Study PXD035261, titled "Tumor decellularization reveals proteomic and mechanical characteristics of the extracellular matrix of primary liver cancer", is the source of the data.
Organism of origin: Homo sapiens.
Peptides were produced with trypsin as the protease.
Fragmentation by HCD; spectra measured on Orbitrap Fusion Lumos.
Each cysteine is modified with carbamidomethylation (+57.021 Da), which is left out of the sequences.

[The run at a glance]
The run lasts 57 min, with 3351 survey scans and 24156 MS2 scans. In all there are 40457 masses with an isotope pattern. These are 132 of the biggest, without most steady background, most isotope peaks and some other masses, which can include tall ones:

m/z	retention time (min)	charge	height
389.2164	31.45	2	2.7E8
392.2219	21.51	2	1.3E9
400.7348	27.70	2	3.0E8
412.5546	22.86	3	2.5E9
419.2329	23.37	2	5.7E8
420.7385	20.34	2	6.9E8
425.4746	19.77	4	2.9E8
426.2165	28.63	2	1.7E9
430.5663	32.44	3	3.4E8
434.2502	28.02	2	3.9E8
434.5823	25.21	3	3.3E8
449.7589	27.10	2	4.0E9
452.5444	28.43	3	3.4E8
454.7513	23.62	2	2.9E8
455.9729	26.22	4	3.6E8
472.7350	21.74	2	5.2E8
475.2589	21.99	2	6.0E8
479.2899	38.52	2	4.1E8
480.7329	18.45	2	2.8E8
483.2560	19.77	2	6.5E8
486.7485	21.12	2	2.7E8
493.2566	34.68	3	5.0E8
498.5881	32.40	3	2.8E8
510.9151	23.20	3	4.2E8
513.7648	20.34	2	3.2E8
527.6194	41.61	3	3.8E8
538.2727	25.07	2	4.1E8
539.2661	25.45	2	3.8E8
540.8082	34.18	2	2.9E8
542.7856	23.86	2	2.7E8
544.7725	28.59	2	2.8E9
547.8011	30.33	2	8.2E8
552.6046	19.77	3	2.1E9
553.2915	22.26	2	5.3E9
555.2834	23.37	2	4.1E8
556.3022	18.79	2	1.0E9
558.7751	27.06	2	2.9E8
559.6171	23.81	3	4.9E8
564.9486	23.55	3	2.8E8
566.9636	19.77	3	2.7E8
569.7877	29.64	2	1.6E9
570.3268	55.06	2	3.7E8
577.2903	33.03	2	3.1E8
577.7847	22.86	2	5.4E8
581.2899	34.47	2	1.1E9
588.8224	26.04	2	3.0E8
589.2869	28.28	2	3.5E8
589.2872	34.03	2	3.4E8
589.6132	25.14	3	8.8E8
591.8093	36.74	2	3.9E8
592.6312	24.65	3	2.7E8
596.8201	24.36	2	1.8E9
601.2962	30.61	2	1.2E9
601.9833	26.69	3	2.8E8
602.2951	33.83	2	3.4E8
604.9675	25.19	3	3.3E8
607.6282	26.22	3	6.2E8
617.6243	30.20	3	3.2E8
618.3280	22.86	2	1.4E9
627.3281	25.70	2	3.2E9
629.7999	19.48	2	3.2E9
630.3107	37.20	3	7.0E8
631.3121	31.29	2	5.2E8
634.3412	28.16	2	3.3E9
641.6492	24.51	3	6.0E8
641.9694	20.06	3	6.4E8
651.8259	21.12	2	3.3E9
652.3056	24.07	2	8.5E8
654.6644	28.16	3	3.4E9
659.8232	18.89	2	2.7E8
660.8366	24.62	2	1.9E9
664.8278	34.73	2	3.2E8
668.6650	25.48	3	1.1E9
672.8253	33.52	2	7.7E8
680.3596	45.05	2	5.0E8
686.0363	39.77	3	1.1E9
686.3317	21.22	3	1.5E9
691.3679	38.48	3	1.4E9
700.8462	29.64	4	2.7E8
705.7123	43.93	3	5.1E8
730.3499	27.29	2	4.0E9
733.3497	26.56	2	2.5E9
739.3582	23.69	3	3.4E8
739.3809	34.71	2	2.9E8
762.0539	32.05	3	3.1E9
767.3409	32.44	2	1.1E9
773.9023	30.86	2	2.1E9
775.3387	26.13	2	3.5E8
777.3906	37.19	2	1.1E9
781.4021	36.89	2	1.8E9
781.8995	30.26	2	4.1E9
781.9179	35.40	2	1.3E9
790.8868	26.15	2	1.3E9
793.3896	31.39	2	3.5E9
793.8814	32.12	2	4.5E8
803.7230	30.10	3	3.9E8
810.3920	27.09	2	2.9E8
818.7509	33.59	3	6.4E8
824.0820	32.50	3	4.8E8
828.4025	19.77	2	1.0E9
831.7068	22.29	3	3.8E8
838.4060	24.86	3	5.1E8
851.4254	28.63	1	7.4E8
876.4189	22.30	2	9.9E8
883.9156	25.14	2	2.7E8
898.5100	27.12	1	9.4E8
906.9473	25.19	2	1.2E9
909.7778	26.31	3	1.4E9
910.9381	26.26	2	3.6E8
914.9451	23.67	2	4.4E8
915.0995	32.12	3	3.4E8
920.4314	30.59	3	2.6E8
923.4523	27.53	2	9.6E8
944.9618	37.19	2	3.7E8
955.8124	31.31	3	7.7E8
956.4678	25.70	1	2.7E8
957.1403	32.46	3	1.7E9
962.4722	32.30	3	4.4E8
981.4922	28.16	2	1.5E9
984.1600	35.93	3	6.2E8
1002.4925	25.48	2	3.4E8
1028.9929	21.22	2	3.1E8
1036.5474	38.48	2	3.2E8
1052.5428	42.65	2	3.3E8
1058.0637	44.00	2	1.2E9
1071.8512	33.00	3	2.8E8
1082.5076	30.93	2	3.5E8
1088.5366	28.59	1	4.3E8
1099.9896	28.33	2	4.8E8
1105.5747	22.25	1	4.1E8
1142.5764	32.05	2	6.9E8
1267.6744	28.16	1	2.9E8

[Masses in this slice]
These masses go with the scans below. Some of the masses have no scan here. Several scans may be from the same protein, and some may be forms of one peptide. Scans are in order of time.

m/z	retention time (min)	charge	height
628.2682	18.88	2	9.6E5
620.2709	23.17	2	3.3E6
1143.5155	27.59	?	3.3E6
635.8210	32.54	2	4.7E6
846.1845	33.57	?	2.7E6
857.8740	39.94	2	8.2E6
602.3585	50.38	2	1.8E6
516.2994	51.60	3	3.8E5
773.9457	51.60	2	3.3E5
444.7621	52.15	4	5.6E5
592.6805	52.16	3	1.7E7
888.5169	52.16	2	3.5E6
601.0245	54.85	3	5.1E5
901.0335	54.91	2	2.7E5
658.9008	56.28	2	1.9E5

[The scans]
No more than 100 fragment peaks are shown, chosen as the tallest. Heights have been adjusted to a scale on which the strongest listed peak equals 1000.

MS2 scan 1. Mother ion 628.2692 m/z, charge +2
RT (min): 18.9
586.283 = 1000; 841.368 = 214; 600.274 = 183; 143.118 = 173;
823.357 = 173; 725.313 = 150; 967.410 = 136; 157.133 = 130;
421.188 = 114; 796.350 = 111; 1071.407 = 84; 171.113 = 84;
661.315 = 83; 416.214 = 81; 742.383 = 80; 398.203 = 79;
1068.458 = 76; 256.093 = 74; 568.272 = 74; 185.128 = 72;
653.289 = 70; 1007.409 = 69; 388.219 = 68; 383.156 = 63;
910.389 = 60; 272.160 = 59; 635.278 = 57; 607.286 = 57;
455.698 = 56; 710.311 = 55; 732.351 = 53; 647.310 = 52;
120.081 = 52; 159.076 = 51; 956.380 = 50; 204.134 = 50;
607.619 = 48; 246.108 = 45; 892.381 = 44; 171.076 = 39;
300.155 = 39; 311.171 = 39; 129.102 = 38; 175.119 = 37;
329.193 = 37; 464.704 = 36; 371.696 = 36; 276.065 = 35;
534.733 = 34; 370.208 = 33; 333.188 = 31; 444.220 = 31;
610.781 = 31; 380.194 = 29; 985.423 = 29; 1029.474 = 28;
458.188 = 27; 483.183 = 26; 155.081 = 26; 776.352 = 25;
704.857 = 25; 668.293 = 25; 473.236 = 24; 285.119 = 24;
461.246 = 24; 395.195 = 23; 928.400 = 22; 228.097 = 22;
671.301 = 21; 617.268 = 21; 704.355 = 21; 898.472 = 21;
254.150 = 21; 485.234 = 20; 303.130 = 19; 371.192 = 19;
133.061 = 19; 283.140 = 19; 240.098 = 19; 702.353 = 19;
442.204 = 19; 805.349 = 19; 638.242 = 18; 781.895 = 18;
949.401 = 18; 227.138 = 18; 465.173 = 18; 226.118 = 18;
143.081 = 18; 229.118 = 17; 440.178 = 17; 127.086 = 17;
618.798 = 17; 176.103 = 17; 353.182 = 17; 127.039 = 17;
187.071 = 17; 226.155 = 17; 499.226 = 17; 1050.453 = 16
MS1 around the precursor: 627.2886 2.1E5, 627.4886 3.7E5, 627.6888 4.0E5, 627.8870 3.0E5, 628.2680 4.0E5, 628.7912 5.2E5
Proposed peptide: ALDCAGGSETM[+15.9949]K (probable)
Protein: All-trans-retinol dehydrogenase [NAD(+)] ADH4 (ADH4, P08319)
Assigned peaks:
ion	m/z
y1-H2O	129.102
a2	157.133
b2	185.128
a3	272.160
b3	300.155
y3	395.195
y7-CH4SO	661.315
y6	668.293
y7	725.313
y8-CH4SO	732.351
y8	796.350
y9-CH4SO	892.381
y9	956.380
y10-CH4SO	1007.409
y10	1071.407

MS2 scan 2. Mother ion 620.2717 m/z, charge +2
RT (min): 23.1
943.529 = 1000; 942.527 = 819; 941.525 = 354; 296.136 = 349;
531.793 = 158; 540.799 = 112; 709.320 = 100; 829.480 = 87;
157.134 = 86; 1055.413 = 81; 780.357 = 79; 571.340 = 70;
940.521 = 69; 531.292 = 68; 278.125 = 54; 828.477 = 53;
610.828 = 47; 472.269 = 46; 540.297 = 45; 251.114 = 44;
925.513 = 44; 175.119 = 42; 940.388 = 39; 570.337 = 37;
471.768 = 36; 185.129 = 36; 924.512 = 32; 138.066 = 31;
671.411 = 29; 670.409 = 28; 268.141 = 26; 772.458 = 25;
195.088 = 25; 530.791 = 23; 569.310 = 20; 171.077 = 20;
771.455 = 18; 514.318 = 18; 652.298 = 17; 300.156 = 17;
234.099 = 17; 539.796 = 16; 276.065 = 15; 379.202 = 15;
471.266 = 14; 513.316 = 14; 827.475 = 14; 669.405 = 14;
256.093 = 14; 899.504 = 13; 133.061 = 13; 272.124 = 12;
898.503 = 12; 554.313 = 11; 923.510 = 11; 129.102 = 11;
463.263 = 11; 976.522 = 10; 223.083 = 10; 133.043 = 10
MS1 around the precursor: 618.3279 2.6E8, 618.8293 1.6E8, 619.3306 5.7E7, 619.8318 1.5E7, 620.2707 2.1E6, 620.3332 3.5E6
Against scan 1, the neutral mass is about 15.99 Da lighter. The peaks in common include that scan's b2 and b3. Shifted by that mass: scan 1's y3 to 379.202, y6 to 652.298, y7 to 709.320, y8 to 780.357, y9 to 940.388.
Proposed peptide: ALDCAGGSETMK (probable)
Protein: All-trans-retinol dehydrogenase [NAD(+)] ADH4 (ADH4, P08319)
Assigned peaks:
ion	m/z
y1-H2O	129.102
immonium C(cam)	133.043
a2	157.134
b2	185.129
b3	300.156
y3	379.202
y6	652.298
y7	709.320
y8	780.357
y9	940.388
y10	1055.413

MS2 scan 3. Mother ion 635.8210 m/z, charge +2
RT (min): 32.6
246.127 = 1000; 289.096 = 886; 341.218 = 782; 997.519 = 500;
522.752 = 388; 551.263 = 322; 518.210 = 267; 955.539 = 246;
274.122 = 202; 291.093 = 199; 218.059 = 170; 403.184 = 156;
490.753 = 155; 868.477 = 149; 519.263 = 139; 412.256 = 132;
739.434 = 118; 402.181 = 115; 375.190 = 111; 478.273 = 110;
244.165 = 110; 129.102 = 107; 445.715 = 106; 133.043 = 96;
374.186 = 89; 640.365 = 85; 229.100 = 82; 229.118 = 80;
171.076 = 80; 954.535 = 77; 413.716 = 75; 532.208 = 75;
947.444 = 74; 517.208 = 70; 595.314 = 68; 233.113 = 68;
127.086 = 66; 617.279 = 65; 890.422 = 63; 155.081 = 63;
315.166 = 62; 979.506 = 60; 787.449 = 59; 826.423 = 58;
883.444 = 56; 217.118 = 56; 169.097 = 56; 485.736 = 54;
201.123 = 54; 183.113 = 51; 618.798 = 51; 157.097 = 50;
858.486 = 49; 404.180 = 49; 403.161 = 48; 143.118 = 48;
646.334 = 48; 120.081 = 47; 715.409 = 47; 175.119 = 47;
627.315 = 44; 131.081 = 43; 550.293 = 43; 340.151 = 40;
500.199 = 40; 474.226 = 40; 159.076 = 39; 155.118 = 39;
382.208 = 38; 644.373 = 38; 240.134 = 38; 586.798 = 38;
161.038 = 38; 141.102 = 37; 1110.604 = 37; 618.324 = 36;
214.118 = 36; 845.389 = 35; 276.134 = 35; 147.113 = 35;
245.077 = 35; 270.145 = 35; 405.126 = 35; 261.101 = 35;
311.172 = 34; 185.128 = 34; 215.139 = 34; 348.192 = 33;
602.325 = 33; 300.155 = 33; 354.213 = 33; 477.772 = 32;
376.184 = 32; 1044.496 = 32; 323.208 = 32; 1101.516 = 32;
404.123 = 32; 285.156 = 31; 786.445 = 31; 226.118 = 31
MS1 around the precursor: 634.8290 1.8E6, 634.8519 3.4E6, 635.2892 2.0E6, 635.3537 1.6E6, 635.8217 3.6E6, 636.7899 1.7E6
Proposed peptide: CIEEVEVAPPK (confident)
Protein: All-trans-retinol dehydrogenase [NAD(+)] ADH4 (ADH4, P08319)
Assigned peaks:
ion	m/z
y1-H2O	129.102
a1	133.043
y1	147.113
y2	244.165
a2	246.127
b2	274.122
internal EVA	300.155
y3-H2O	323.208
y3	341.218
b3	403.161
y4	412.256
y9-NH3^2+	490.753
b4	532.208
y6	640.365
y7	739.434
y8	868.477
y9-H2O	979.506
y9	997.519
y10	1110.604

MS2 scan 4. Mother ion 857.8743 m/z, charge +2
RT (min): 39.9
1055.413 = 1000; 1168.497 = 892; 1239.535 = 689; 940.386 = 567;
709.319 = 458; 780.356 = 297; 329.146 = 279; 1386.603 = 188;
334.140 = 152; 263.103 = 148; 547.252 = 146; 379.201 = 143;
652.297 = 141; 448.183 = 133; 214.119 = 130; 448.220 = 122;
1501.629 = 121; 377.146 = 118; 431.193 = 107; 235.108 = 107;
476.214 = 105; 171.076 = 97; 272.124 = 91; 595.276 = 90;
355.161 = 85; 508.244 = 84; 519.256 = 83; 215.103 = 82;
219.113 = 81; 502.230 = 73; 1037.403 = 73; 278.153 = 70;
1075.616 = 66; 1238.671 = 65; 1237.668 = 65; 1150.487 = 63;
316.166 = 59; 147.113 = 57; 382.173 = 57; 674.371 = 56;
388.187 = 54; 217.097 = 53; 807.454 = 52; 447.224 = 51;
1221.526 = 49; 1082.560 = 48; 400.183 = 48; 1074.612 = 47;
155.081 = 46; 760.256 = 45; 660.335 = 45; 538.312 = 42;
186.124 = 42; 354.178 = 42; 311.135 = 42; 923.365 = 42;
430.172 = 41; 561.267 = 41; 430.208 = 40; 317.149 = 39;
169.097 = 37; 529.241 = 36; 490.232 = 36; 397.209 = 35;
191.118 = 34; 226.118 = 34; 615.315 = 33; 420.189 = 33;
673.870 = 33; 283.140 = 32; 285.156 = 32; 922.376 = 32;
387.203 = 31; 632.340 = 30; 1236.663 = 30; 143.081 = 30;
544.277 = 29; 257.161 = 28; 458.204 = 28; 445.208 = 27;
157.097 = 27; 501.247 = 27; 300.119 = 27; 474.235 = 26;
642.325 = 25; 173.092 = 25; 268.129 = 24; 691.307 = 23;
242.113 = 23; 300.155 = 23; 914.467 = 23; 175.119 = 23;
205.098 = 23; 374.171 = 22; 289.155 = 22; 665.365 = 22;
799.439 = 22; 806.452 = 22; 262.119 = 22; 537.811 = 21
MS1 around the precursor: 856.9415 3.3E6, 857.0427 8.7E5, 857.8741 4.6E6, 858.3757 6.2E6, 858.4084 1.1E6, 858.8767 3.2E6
Relative to scan 2, the neutral mass is about 475.21 Da heavier. The peaks in common include that scan's y3, y6, y7, y8, y9 and y10. Moved by the same mass: that scan's b2 to 660.335 (b7 here).
Proposed peptide: GGVDFALDCAGGSETMK (confident)
Protein: All-trans-retinol dehydrogenase [NAD(+)] ADH4 (ADH4, P08319)
Assigned peaks:
ion	m/z
y1	147.113
internal GV	157.097
a3	186.124
internal FA-CO	191.118
b3	214.119
internal VD	215.103
internal FA	219.113
internal DF-CO	235.108
internal DF	263.103
internal GVD	272.124
y2	278.153
internal ALD	300.155
b4-H2O	311.135
b4	329.146
internal DFA	334.140
y3	379.201
y8-NH3^2+	382.173
internal DFAL	447.224
a5	448.220
b5-H2O	458.204
b5	476.214
y4-H2O	490.232
y4	508.244
a6	519.256
b6-H2O	529.241
b6	547.252
y5	595.276
a7	632.340
b7-H2O	642.325
y6	652.297
b7	660.335
y7-H2O	691.307
y7	709.319
y8	780.356
y9-H2O	922.376
y9-NH3	923.365
y9	940.386
y10-H2O	1037.403
y10	1055.413
y11-H2O	1150.487
y11	1168.497
y12-H2O	1221.526
y12	1239.535
y13	1386.603
y14	1501.629

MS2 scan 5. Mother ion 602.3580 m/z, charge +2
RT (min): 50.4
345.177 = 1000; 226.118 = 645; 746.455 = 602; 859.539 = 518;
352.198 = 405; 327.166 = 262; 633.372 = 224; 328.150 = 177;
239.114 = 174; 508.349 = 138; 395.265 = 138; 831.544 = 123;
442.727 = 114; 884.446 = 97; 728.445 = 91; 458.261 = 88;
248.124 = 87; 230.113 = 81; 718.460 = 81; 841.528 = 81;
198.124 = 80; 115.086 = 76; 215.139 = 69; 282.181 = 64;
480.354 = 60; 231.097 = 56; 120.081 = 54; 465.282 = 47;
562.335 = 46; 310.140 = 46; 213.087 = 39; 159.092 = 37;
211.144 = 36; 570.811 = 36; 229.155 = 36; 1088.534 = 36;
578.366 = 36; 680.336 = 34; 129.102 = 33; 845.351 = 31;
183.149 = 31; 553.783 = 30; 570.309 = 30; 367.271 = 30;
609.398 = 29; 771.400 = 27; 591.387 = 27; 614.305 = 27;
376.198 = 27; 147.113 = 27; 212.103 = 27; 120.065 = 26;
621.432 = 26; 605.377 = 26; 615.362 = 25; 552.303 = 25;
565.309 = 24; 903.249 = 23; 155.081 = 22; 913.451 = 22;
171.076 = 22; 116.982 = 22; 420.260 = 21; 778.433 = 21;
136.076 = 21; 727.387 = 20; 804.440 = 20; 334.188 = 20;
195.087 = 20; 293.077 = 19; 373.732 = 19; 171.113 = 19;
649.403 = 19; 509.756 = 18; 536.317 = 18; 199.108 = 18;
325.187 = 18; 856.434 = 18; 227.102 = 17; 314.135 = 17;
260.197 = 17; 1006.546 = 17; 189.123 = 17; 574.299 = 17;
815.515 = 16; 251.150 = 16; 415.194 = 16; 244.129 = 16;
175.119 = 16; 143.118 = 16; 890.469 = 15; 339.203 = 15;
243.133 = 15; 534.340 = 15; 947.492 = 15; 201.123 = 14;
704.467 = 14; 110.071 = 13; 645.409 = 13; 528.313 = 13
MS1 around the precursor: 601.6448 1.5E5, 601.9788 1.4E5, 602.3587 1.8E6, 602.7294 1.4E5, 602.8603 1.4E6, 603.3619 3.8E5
Proposed peptide: THLPLALLPQT (confident)
Protein: Sulfotransferase 1A1 (SULT1A1, P50225) (or a close relative)
Assigned peaks:
ion	m/z
immonium H	110.071
y1	120.065
internal LP-CO	183.149
internal PQ-CO	198.124
internal LP	211.144
internal PQ	226.118
y2-H2O	230.113
y2-NH3	231.097
b2	239.114
y2	248.124
internal HL	251.150
internal PLA	282.181
y3-H2O	327.166
y3-NH3	328.150
b3-H2O	334.188
internal LPQ	339.203
y3	345.177
b3	352.198
b7^2+	373.732
internal LPLA	395.265
y4	458.261
internal PLALL	508.349
a5	534.340
b5	562.335
a6	605.377
b6-H2O	615.362
b6	633.372
a7	718.460
b7-H2O	728.445
b7	746.455
a8	831.544
b8-H2O	841.528
b8	859.539

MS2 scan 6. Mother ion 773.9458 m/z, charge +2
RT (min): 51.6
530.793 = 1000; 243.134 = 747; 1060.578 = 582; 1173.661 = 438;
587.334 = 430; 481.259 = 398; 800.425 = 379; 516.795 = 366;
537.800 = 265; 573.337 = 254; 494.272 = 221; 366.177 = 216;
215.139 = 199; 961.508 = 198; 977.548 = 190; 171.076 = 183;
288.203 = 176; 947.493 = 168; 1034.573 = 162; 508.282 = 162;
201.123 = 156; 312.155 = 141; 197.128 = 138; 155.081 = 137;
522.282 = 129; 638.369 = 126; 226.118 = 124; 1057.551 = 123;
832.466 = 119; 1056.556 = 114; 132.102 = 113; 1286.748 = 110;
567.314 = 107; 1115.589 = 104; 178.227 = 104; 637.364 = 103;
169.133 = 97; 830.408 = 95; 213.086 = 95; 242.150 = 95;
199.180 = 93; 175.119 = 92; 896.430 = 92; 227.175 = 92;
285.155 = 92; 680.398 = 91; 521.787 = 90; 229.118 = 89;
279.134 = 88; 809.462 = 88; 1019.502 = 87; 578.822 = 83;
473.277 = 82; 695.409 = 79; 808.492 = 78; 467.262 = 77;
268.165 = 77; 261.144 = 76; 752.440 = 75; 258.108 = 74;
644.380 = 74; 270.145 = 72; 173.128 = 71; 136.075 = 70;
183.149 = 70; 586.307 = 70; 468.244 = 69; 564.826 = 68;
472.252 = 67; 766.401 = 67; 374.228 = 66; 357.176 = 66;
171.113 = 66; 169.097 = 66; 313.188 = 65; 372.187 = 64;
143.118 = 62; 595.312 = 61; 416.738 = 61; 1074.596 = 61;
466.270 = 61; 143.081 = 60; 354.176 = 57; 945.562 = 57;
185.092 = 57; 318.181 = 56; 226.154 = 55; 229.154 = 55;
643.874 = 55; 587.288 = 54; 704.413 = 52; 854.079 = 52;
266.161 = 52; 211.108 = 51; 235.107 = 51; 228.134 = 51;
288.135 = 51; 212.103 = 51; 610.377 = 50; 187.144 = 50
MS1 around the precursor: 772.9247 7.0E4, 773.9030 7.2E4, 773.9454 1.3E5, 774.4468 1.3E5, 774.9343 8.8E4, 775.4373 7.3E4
Proposed peptide: DLHKPIQEVIIEL (confident)
Protein: All-trans-retinol dehydrogenase [NAD(+)] ADH4 (ADH4, P08319)
Assigned peaks:
ion	m/z
y1	132.102
internal II-CO	199.180
a2	201.123
b2-H2O	211.108
internal KP	226.154
internal II	227.175
b2	229.118
internal IQ	242.150
y2-H2O	243.134
internal QE	258.108
y2	261.144
internal HK	266.161
internal QEV	357.176
b3	366.177
y3	374.228
b7^2+	416.738
internal PIQE	468.244
b8-H2O^2+	472.252
b8^2+	481.259
b4	494.272
b9-H2O^2+	521.787
b9-NH3^2+	522.282
b9^2+	530.793
internal PIQEV	567.314
b10-NH3^2+	578.822
b10^2+	587.334
b11^2+	643.874
b11^2+ M+1	644.380
internal PIQEVI	680.398
b6	704.413
b7	832.466
b8	961.508
b9	1060.578
b10	1173.661
b11	1286.748

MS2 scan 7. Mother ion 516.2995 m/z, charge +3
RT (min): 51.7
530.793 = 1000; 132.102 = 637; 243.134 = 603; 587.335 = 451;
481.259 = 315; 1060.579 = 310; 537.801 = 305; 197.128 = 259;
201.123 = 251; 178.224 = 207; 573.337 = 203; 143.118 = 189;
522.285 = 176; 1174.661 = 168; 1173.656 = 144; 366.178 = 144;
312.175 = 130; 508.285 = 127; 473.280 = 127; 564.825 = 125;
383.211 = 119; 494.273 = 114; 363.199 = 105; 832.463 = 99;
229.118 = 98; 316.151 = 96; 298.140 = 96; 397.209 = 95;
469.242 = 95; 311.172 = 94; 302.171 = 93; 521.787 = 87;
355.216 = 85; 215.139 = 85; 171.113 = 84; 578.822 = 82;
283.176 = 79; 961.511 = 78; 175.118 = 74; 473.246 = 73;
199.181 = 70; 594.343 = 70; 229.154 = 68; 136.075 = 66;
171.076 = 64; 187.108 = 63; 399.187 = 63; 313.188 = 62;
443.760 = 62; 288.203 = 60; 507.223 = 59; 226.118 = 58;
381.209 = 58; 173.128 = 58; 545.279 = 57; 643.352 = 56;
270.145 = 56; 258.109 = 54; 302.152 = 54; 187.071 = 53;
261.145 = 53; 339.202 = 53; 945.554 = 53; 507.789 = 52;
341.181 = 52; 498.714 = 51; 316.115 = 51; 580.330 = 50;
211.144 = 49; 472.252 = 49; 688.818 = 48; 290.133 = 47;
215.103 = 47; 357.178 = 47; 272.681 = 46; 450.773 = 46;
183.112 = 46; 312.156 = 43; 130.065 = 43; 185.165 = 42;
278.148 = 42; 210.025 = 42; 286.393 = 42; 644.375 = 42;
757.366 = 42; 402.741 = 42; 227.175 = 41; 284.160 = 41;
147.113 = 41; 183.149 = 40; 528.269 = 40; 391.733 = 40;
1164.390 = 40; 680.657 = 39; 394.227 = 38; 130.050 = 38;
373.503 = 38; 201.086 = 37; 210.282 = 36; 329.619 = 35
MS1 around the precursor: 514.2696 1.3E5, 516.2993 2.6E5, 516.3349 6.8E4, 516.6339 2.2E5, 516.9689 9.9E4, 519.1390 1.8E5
The same neutral mass as scan 6, in a different charge state and at about the same time. Recurring here: that scan's b8, b8^2+, b9, b9^2+, b10, b10^2+, y1 and y2.
Proposed peptide: DLHKPIQEVIIEL (confident)
Protein: All-trans-retinol dehydrogenase [NAD(+)] ADH4 (ADH4, P08319)
Assigned peaks:
ion	m/z
y1	132.102
internal PI-CO	183.149
internal II-CO	199.181
a2	201.123
internal PI	211.144
internal II	227.175
b2	229.118
y2-H2O	243.134
internal QE	258.109
y2	261.145
internal PIQ	339.202
internal QEV	357.178
b3	366.178
b8-H2O^2+	472.252
b8^2+	481.259
b4	494.273
b9-H2O^2+	521.787
b9-NH3^2+	522.285
b9^2+	530.793
b10-NH3^2+	578.822
b10^2+	587.335
b7	832.463
b8	961.511
b9	1060.579
b10	1173.656
b10 M+1	1174.661

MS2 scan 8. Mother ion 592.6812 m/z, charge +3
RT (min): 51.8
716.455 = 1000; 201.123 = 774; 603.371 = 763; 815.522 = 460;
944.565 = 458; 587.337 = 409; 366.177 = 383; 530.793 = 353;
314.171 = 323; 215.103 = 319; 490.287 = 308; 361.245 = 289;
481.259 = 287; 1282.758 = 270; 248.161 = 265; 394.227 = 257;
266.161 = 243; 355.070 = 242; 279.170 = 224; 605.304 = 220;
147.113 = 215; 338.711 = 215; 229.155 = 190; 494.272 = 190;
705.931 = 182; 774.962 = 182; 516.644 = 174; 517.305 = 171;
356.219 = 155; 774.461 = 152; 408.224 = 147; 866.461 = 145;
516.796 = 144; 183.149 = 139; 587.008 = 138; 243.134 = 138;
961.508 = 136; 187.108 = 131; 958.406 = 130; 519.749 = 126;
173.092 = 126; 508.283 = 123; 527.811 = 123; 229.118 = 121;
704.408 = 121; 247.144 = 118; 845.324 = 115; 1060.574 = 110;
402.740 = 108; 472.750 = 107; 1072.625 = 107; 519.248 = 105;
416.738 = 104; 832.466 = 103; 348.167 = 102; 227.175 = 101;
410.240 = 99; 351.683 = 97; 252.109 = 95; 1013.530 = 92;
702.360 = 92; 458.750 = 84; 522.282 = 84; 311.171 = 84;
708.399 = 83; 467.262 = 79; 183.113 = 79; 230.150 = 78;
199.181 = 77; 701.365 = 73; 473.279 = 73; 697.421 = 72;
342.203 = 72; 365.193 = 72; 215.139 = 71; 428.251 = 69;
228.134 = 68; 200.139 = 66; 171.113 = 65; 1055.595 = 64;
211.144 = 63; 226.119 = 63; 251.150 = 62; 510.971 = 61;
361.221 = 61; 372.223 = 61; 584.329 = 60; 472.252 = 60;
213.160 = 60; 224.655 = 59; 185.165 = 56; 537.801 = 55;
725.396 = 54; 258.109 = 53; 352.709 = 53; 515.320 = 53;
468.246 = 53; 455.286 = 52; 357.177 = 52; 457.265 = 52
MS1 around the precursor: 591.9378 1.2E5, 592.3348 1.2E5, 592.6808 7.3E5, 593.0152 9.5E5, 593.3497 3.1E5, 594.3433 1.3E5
Relative to scan 6, the neutral mass is about 229.14 Da heavier. The peaks in common include that scan's b6, b7, b7^2+, b8, b8^2+, b9, b9^2+ and b10^2+. Moved by the same mass: scan 6's y1 to 361.245 (y3 here), y2 to 490.287 (y4 here), y3 to 603.371 (y5 here).
Proposed peptide: DLHKPIQEVIIELTK (confident)
Protein: All-trans-retinol dehydrogenase [NAD(+)] ADH4 (ADH4, P08319)
Assigned peaks:
ion	m/z
y1	147.113
internal PI-CO	183.149
internal VI-CO	185.165
internal II-CO	199.181
a2	201.123
internal PI	211.144
internal VI	213.160
internal LT	215.139
internal II	227.175
b2	229.118
y2-H2O	230.150
internal IE	243.134
y2	248.161
internal LH	251.150
internal QE	258.109
internal HK	266.161
internal EVI	342.203
b3-H2O	348.167
b6^2+	352.709
internal IIE	356.219
internal QEV	357.177
y3	361.245
b3	366.177
b7-NH3^2+	408.224
b7^2+	416.738
internal EVII	455.286
internal IELT	457.265
internal PIQE	468.246
b8-H2O^2+	472.252
b8-NH3^2+	472.750
b8^2+	481.259
y4	490.287
b4	494.272
y13^3+	516.644
b9-NH3^2+	522.282
y9-H2O^2+	527.811
b9^2+	530.793
precursor-NH3^3+	587.008
b10^2+	587.337
y5	603.371
y12-NH3^2+	697.421
b6	704.408
y12^2+	705.931
b12^2+	708.399
y6	716.455
y13^2+	774.461
y13^2+ M+1	774.962
y7	815.522
b7	832.466
y8	944.565
b8	961.508
y9-NH3	1055.595
b9	1060.574
y9	1072.625
y11	1282.758

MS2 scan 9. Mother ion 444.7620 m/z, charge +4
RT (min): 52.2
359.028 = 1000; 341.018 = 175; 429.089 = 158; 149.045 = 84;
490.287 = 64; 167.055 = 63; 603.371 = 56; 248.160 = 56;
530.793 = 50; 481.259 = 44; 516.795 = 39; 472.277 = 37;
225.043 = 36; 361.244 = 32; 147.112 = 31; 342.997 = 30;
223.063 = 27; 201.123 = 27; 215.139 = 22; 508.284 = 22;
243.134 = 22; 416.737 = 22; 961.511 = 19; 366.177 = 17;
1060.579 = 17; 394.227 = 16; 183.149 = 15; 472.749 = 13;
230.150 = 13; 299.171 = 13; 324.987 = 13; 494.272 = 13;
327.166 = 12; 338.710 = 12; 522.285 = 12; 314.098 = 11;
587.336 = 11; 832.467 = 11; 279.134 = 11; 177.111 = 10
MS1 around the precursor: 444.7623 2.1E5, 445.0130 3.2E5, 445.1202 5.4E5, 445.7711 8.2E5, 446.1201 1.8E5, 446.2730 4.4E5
The same neutral mass as scan 8, at another charge and at about the same time. Recurring here: scan 8's b9, b9^2+, b10^2+, y1, y2, y3, y4 and y5.
Proposed peptide: DLHKPIQEVIIELTK (confident)
Protein: All-trans-retinol dehydrogenase [NAD(+)] ADH4 (ADH4, P08319)
Assigned peaks:
ion	m/z
y1	147.112
a2	201.123
y2-H2O	230.150
y2	248.160
y3	361.244
b3	366.177
b7^2+	416.737
y4-H2O	472.277
b8-NH3^2+	472.749
b8^2+	481.259
y4	490.287
b4	494.272
b9^2+	530.793
b10^2+	587.336
y5	603.371
b7	832.467
b8	961.511
b9	1060.579

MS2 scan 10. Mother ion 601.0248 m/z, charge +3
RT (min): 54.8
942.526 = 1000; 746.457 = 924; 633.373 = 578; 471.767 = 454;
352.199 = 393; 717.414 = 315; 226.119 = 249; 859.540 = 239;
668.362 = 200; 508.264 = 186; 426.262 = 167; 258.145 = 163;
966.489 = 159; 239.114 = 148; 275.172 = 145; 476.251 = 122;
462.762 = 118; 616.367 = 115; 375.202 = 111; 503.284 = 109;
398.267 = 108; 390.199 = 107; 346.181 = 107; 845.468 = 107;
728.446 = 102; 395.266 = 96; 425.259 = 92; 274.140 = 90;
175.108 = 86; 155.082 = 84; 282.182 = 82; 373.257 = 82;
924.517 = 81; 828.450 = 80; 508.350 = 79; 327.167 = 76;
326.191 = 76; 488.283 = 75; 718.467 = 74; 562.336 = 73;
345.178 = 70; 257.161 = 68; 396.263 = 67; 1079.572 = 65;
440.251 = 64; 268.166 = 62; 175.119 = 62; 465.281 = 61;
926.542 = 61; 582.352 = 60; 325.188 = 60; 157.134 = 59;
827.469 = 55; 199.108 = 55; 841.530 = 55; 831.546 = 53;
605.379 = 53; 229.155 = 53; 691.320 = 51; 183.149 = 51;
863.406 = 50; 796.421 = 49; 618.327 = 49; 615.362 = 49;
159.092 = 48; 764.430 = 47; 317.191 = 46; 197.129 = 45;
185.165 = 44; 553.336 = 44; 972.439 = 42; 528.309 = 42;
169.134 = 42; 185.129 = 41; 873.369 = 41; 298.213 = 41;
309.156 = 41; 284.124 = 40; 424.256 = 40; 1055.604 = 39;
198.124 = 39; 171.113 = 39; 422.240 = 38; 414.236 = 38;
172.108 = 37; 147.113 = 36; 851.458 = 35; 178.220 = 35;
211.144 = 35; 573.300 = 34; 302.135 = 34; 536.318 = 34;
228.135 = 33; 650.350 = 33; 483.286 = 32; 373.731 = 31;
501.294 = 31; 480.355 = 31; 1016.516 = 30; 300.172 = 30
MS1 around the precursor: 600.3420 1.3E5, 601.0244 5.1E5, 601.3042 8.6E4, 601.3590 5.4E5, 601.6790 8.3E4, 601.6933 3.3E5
Against scan 5, this peptide measures about 597.35 Da heavier. Shared peaks include that scan's b2, b3, b5, b6, b7, b7^2+ and b8. Moved by the same mass: that scan's y1 to 717.414 (y6 here), y2 to 845.468 (y7 here), y3 to 942.526 (y8 here), y4 to 1055.604 (y9 here).
Proposed peptide: THLPLALLPQTLLDQK (confident)
Protein: Sulfotransferase 1A1 (SULT1A1, P50225) (or a close relative)
Assigned peaks:
ion	m/z
y1	147.113
internal LA-CO	157.134
internal LP-CO	183.149
internal LA	185.129
internal PQ-CO	198.124
internal LP	211.144
internal PQ	226.119
b2	239.114
y2-H2O	257.161
y2-NH3	258.145
y2	275.172
internal PLA	282.182
internal LAL	298.213
y5-NH3^2+	300.172
internal PQT-H2O	309.156
b6^2+	317.191
internal PQT	327.167
b3	352.199
b7^2+	373.731
y3	390.199
internal LPLA	395.266
y7-H2O^2+	414.236
internal LPQT	440.251
y8-H2O^2+	462.762
y8^2+	471.767
y4	503.284
internal PLALL	508.350
y9^2+	528.309
internal PQTLL	553.336
b5	562.336
a6	605.379
b6-H2O	615.362
y5	616.367
b6	633.373
internal PQTLLD	668.362
y6	717.414
a7	718.467
b7-H2O	728.446
b7	746.457
y7-H2O	827.469
y7-NH3	828.450
a8	831.546
b8-H2O	841.530
y7	845.468
b8	859.540
y8-H2O	924.517
y8	942.526
y9	1055.604

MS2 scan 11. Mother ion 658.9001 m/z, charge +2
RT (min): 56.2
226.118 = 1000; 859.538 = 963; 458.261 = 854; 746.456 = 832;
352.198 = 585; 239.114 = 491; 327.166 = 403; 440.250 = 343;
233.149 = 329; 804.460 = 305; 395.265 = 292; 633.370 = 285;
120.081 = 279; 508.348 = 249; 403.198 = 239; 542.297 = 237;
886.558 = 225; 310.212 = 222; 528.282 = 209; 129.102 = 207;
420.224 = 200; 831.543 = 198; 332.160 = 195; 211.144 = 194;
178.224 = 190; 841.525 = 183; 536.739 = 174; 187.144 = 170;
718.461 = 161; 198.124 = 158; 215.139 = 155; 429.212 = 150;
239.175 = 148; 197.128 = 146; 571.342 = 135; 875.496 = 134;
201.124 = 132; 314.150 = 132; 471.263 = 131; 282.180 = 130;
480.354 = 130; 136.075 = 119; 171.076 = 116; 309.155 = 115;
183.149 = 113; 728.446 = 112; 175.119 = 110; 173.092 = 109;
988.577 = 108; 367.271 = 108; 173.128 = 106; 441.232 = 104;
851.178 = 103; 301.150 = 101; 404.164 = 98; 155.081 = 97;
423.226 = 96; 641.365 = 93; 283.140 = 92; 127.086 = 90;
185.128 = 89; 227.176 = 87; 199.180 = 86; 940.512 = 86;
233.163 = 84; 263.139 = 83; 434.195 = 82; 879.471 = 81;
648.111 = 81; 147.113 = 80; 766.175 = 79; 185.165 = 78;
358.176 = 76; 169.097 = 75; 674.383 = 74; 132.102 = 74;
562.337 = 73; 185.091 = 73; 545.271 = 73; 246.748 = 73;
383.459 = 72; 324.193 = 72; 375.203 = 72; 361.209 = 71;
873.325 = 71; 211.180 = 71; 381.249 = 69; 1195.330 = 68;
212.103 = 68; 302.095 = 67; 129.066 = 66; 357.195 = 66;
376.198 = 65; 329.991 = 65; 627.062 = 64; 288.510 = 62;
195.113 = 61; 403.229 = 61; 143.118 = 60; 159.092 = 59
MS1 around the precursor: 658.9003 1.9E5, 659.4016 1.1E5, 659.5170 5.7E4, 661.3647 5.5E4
Against scan 5, the neutral mass is about 113.08 Da heavier. Recurring here: that scan's b2, b3, b5, b6, b7 and b8. Shifted by that mass: scan 5's y1 to 233.149 (y2 here), y2 to 361.209 (y3 here), y3 to 458.261 (y4 here), y4 to 571.342 (y5 here).
Proposed peptide: THLPLALLPQTL (confident)
Protein: Sulfotransferase 1A1 (SULT1A1, P50225) (or a close relative)
Assigned peaks:
ion	m/z
y1	132.102
y2-H2O	215.139
y2	233.149
b2	239.114
internal PLA	282.180
internal PQT-H2O	309.155
internal PQT	327.166
b3	352.198
y3	361.209
internal LPLA	395.265
y4-H2O	440.250
y4-NH3	441.232
y4	458.261
internal PLALL	508.348
b5	562.337
y5	571.342
b6	633.370
a7	718.461
b7-H2O	728.446
b7	746.456
a8	831.543
b8-H2O	841.525
b8	859.538

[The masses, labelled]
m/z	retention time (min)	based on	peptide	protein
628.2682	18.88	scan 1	ALDCAGGSETM[+15.9949]K	ADH4
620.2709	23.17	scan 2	ALDCAGGSETMK	ADH4
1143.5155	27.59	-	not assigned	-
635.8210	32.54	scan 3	CIEEVEVAPPK	ADH4
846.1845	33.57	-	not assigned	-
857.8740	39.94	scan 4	GGVDFALDCAGGSETMK	ADH4
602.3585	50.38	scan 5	THLPLALLPQT	SULT1A1 (or a close relative)
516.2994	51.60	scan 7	DLHKPIQEVIIEL	ADH4
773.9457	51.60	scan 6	DLHKPIQEVIIEL	ADH4
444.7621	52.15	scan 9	DLHKPIQEVIIELTK	ADH4
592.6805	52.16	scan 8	DLHKPIQEVIIELTK	ADH4
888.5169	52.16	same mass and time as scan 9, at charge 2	DLHKPIQEVIIELTK	ADH4
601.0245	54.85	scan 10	THLPLALLPQTLLDQK	SULT1A1 (or a close relative)
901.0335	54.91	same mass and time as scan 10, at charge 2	THLPLALLPQTLLDQK	SULT1A1 (or a close relative)
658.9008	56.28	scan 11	THLPLALLPQTL	SULT1A1 (or a close relative)

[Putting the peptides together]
- Scans 1, 2, 3, 4, 6, 7, 8 and 9: 5 peptides of All-trans-retinol dehydrogenase [NAD(+)] ADH4 (ADH4, P08319). These scans cover residues 23-33 and 251-282 of its 380 residues.
- Scans 5, 10 and 11: 3 peptides of Sulfotransferase 1A1 (SULT1A1, P50225). These scans cover residues 107-122 of its 295 residues. Each could also come from a close relative.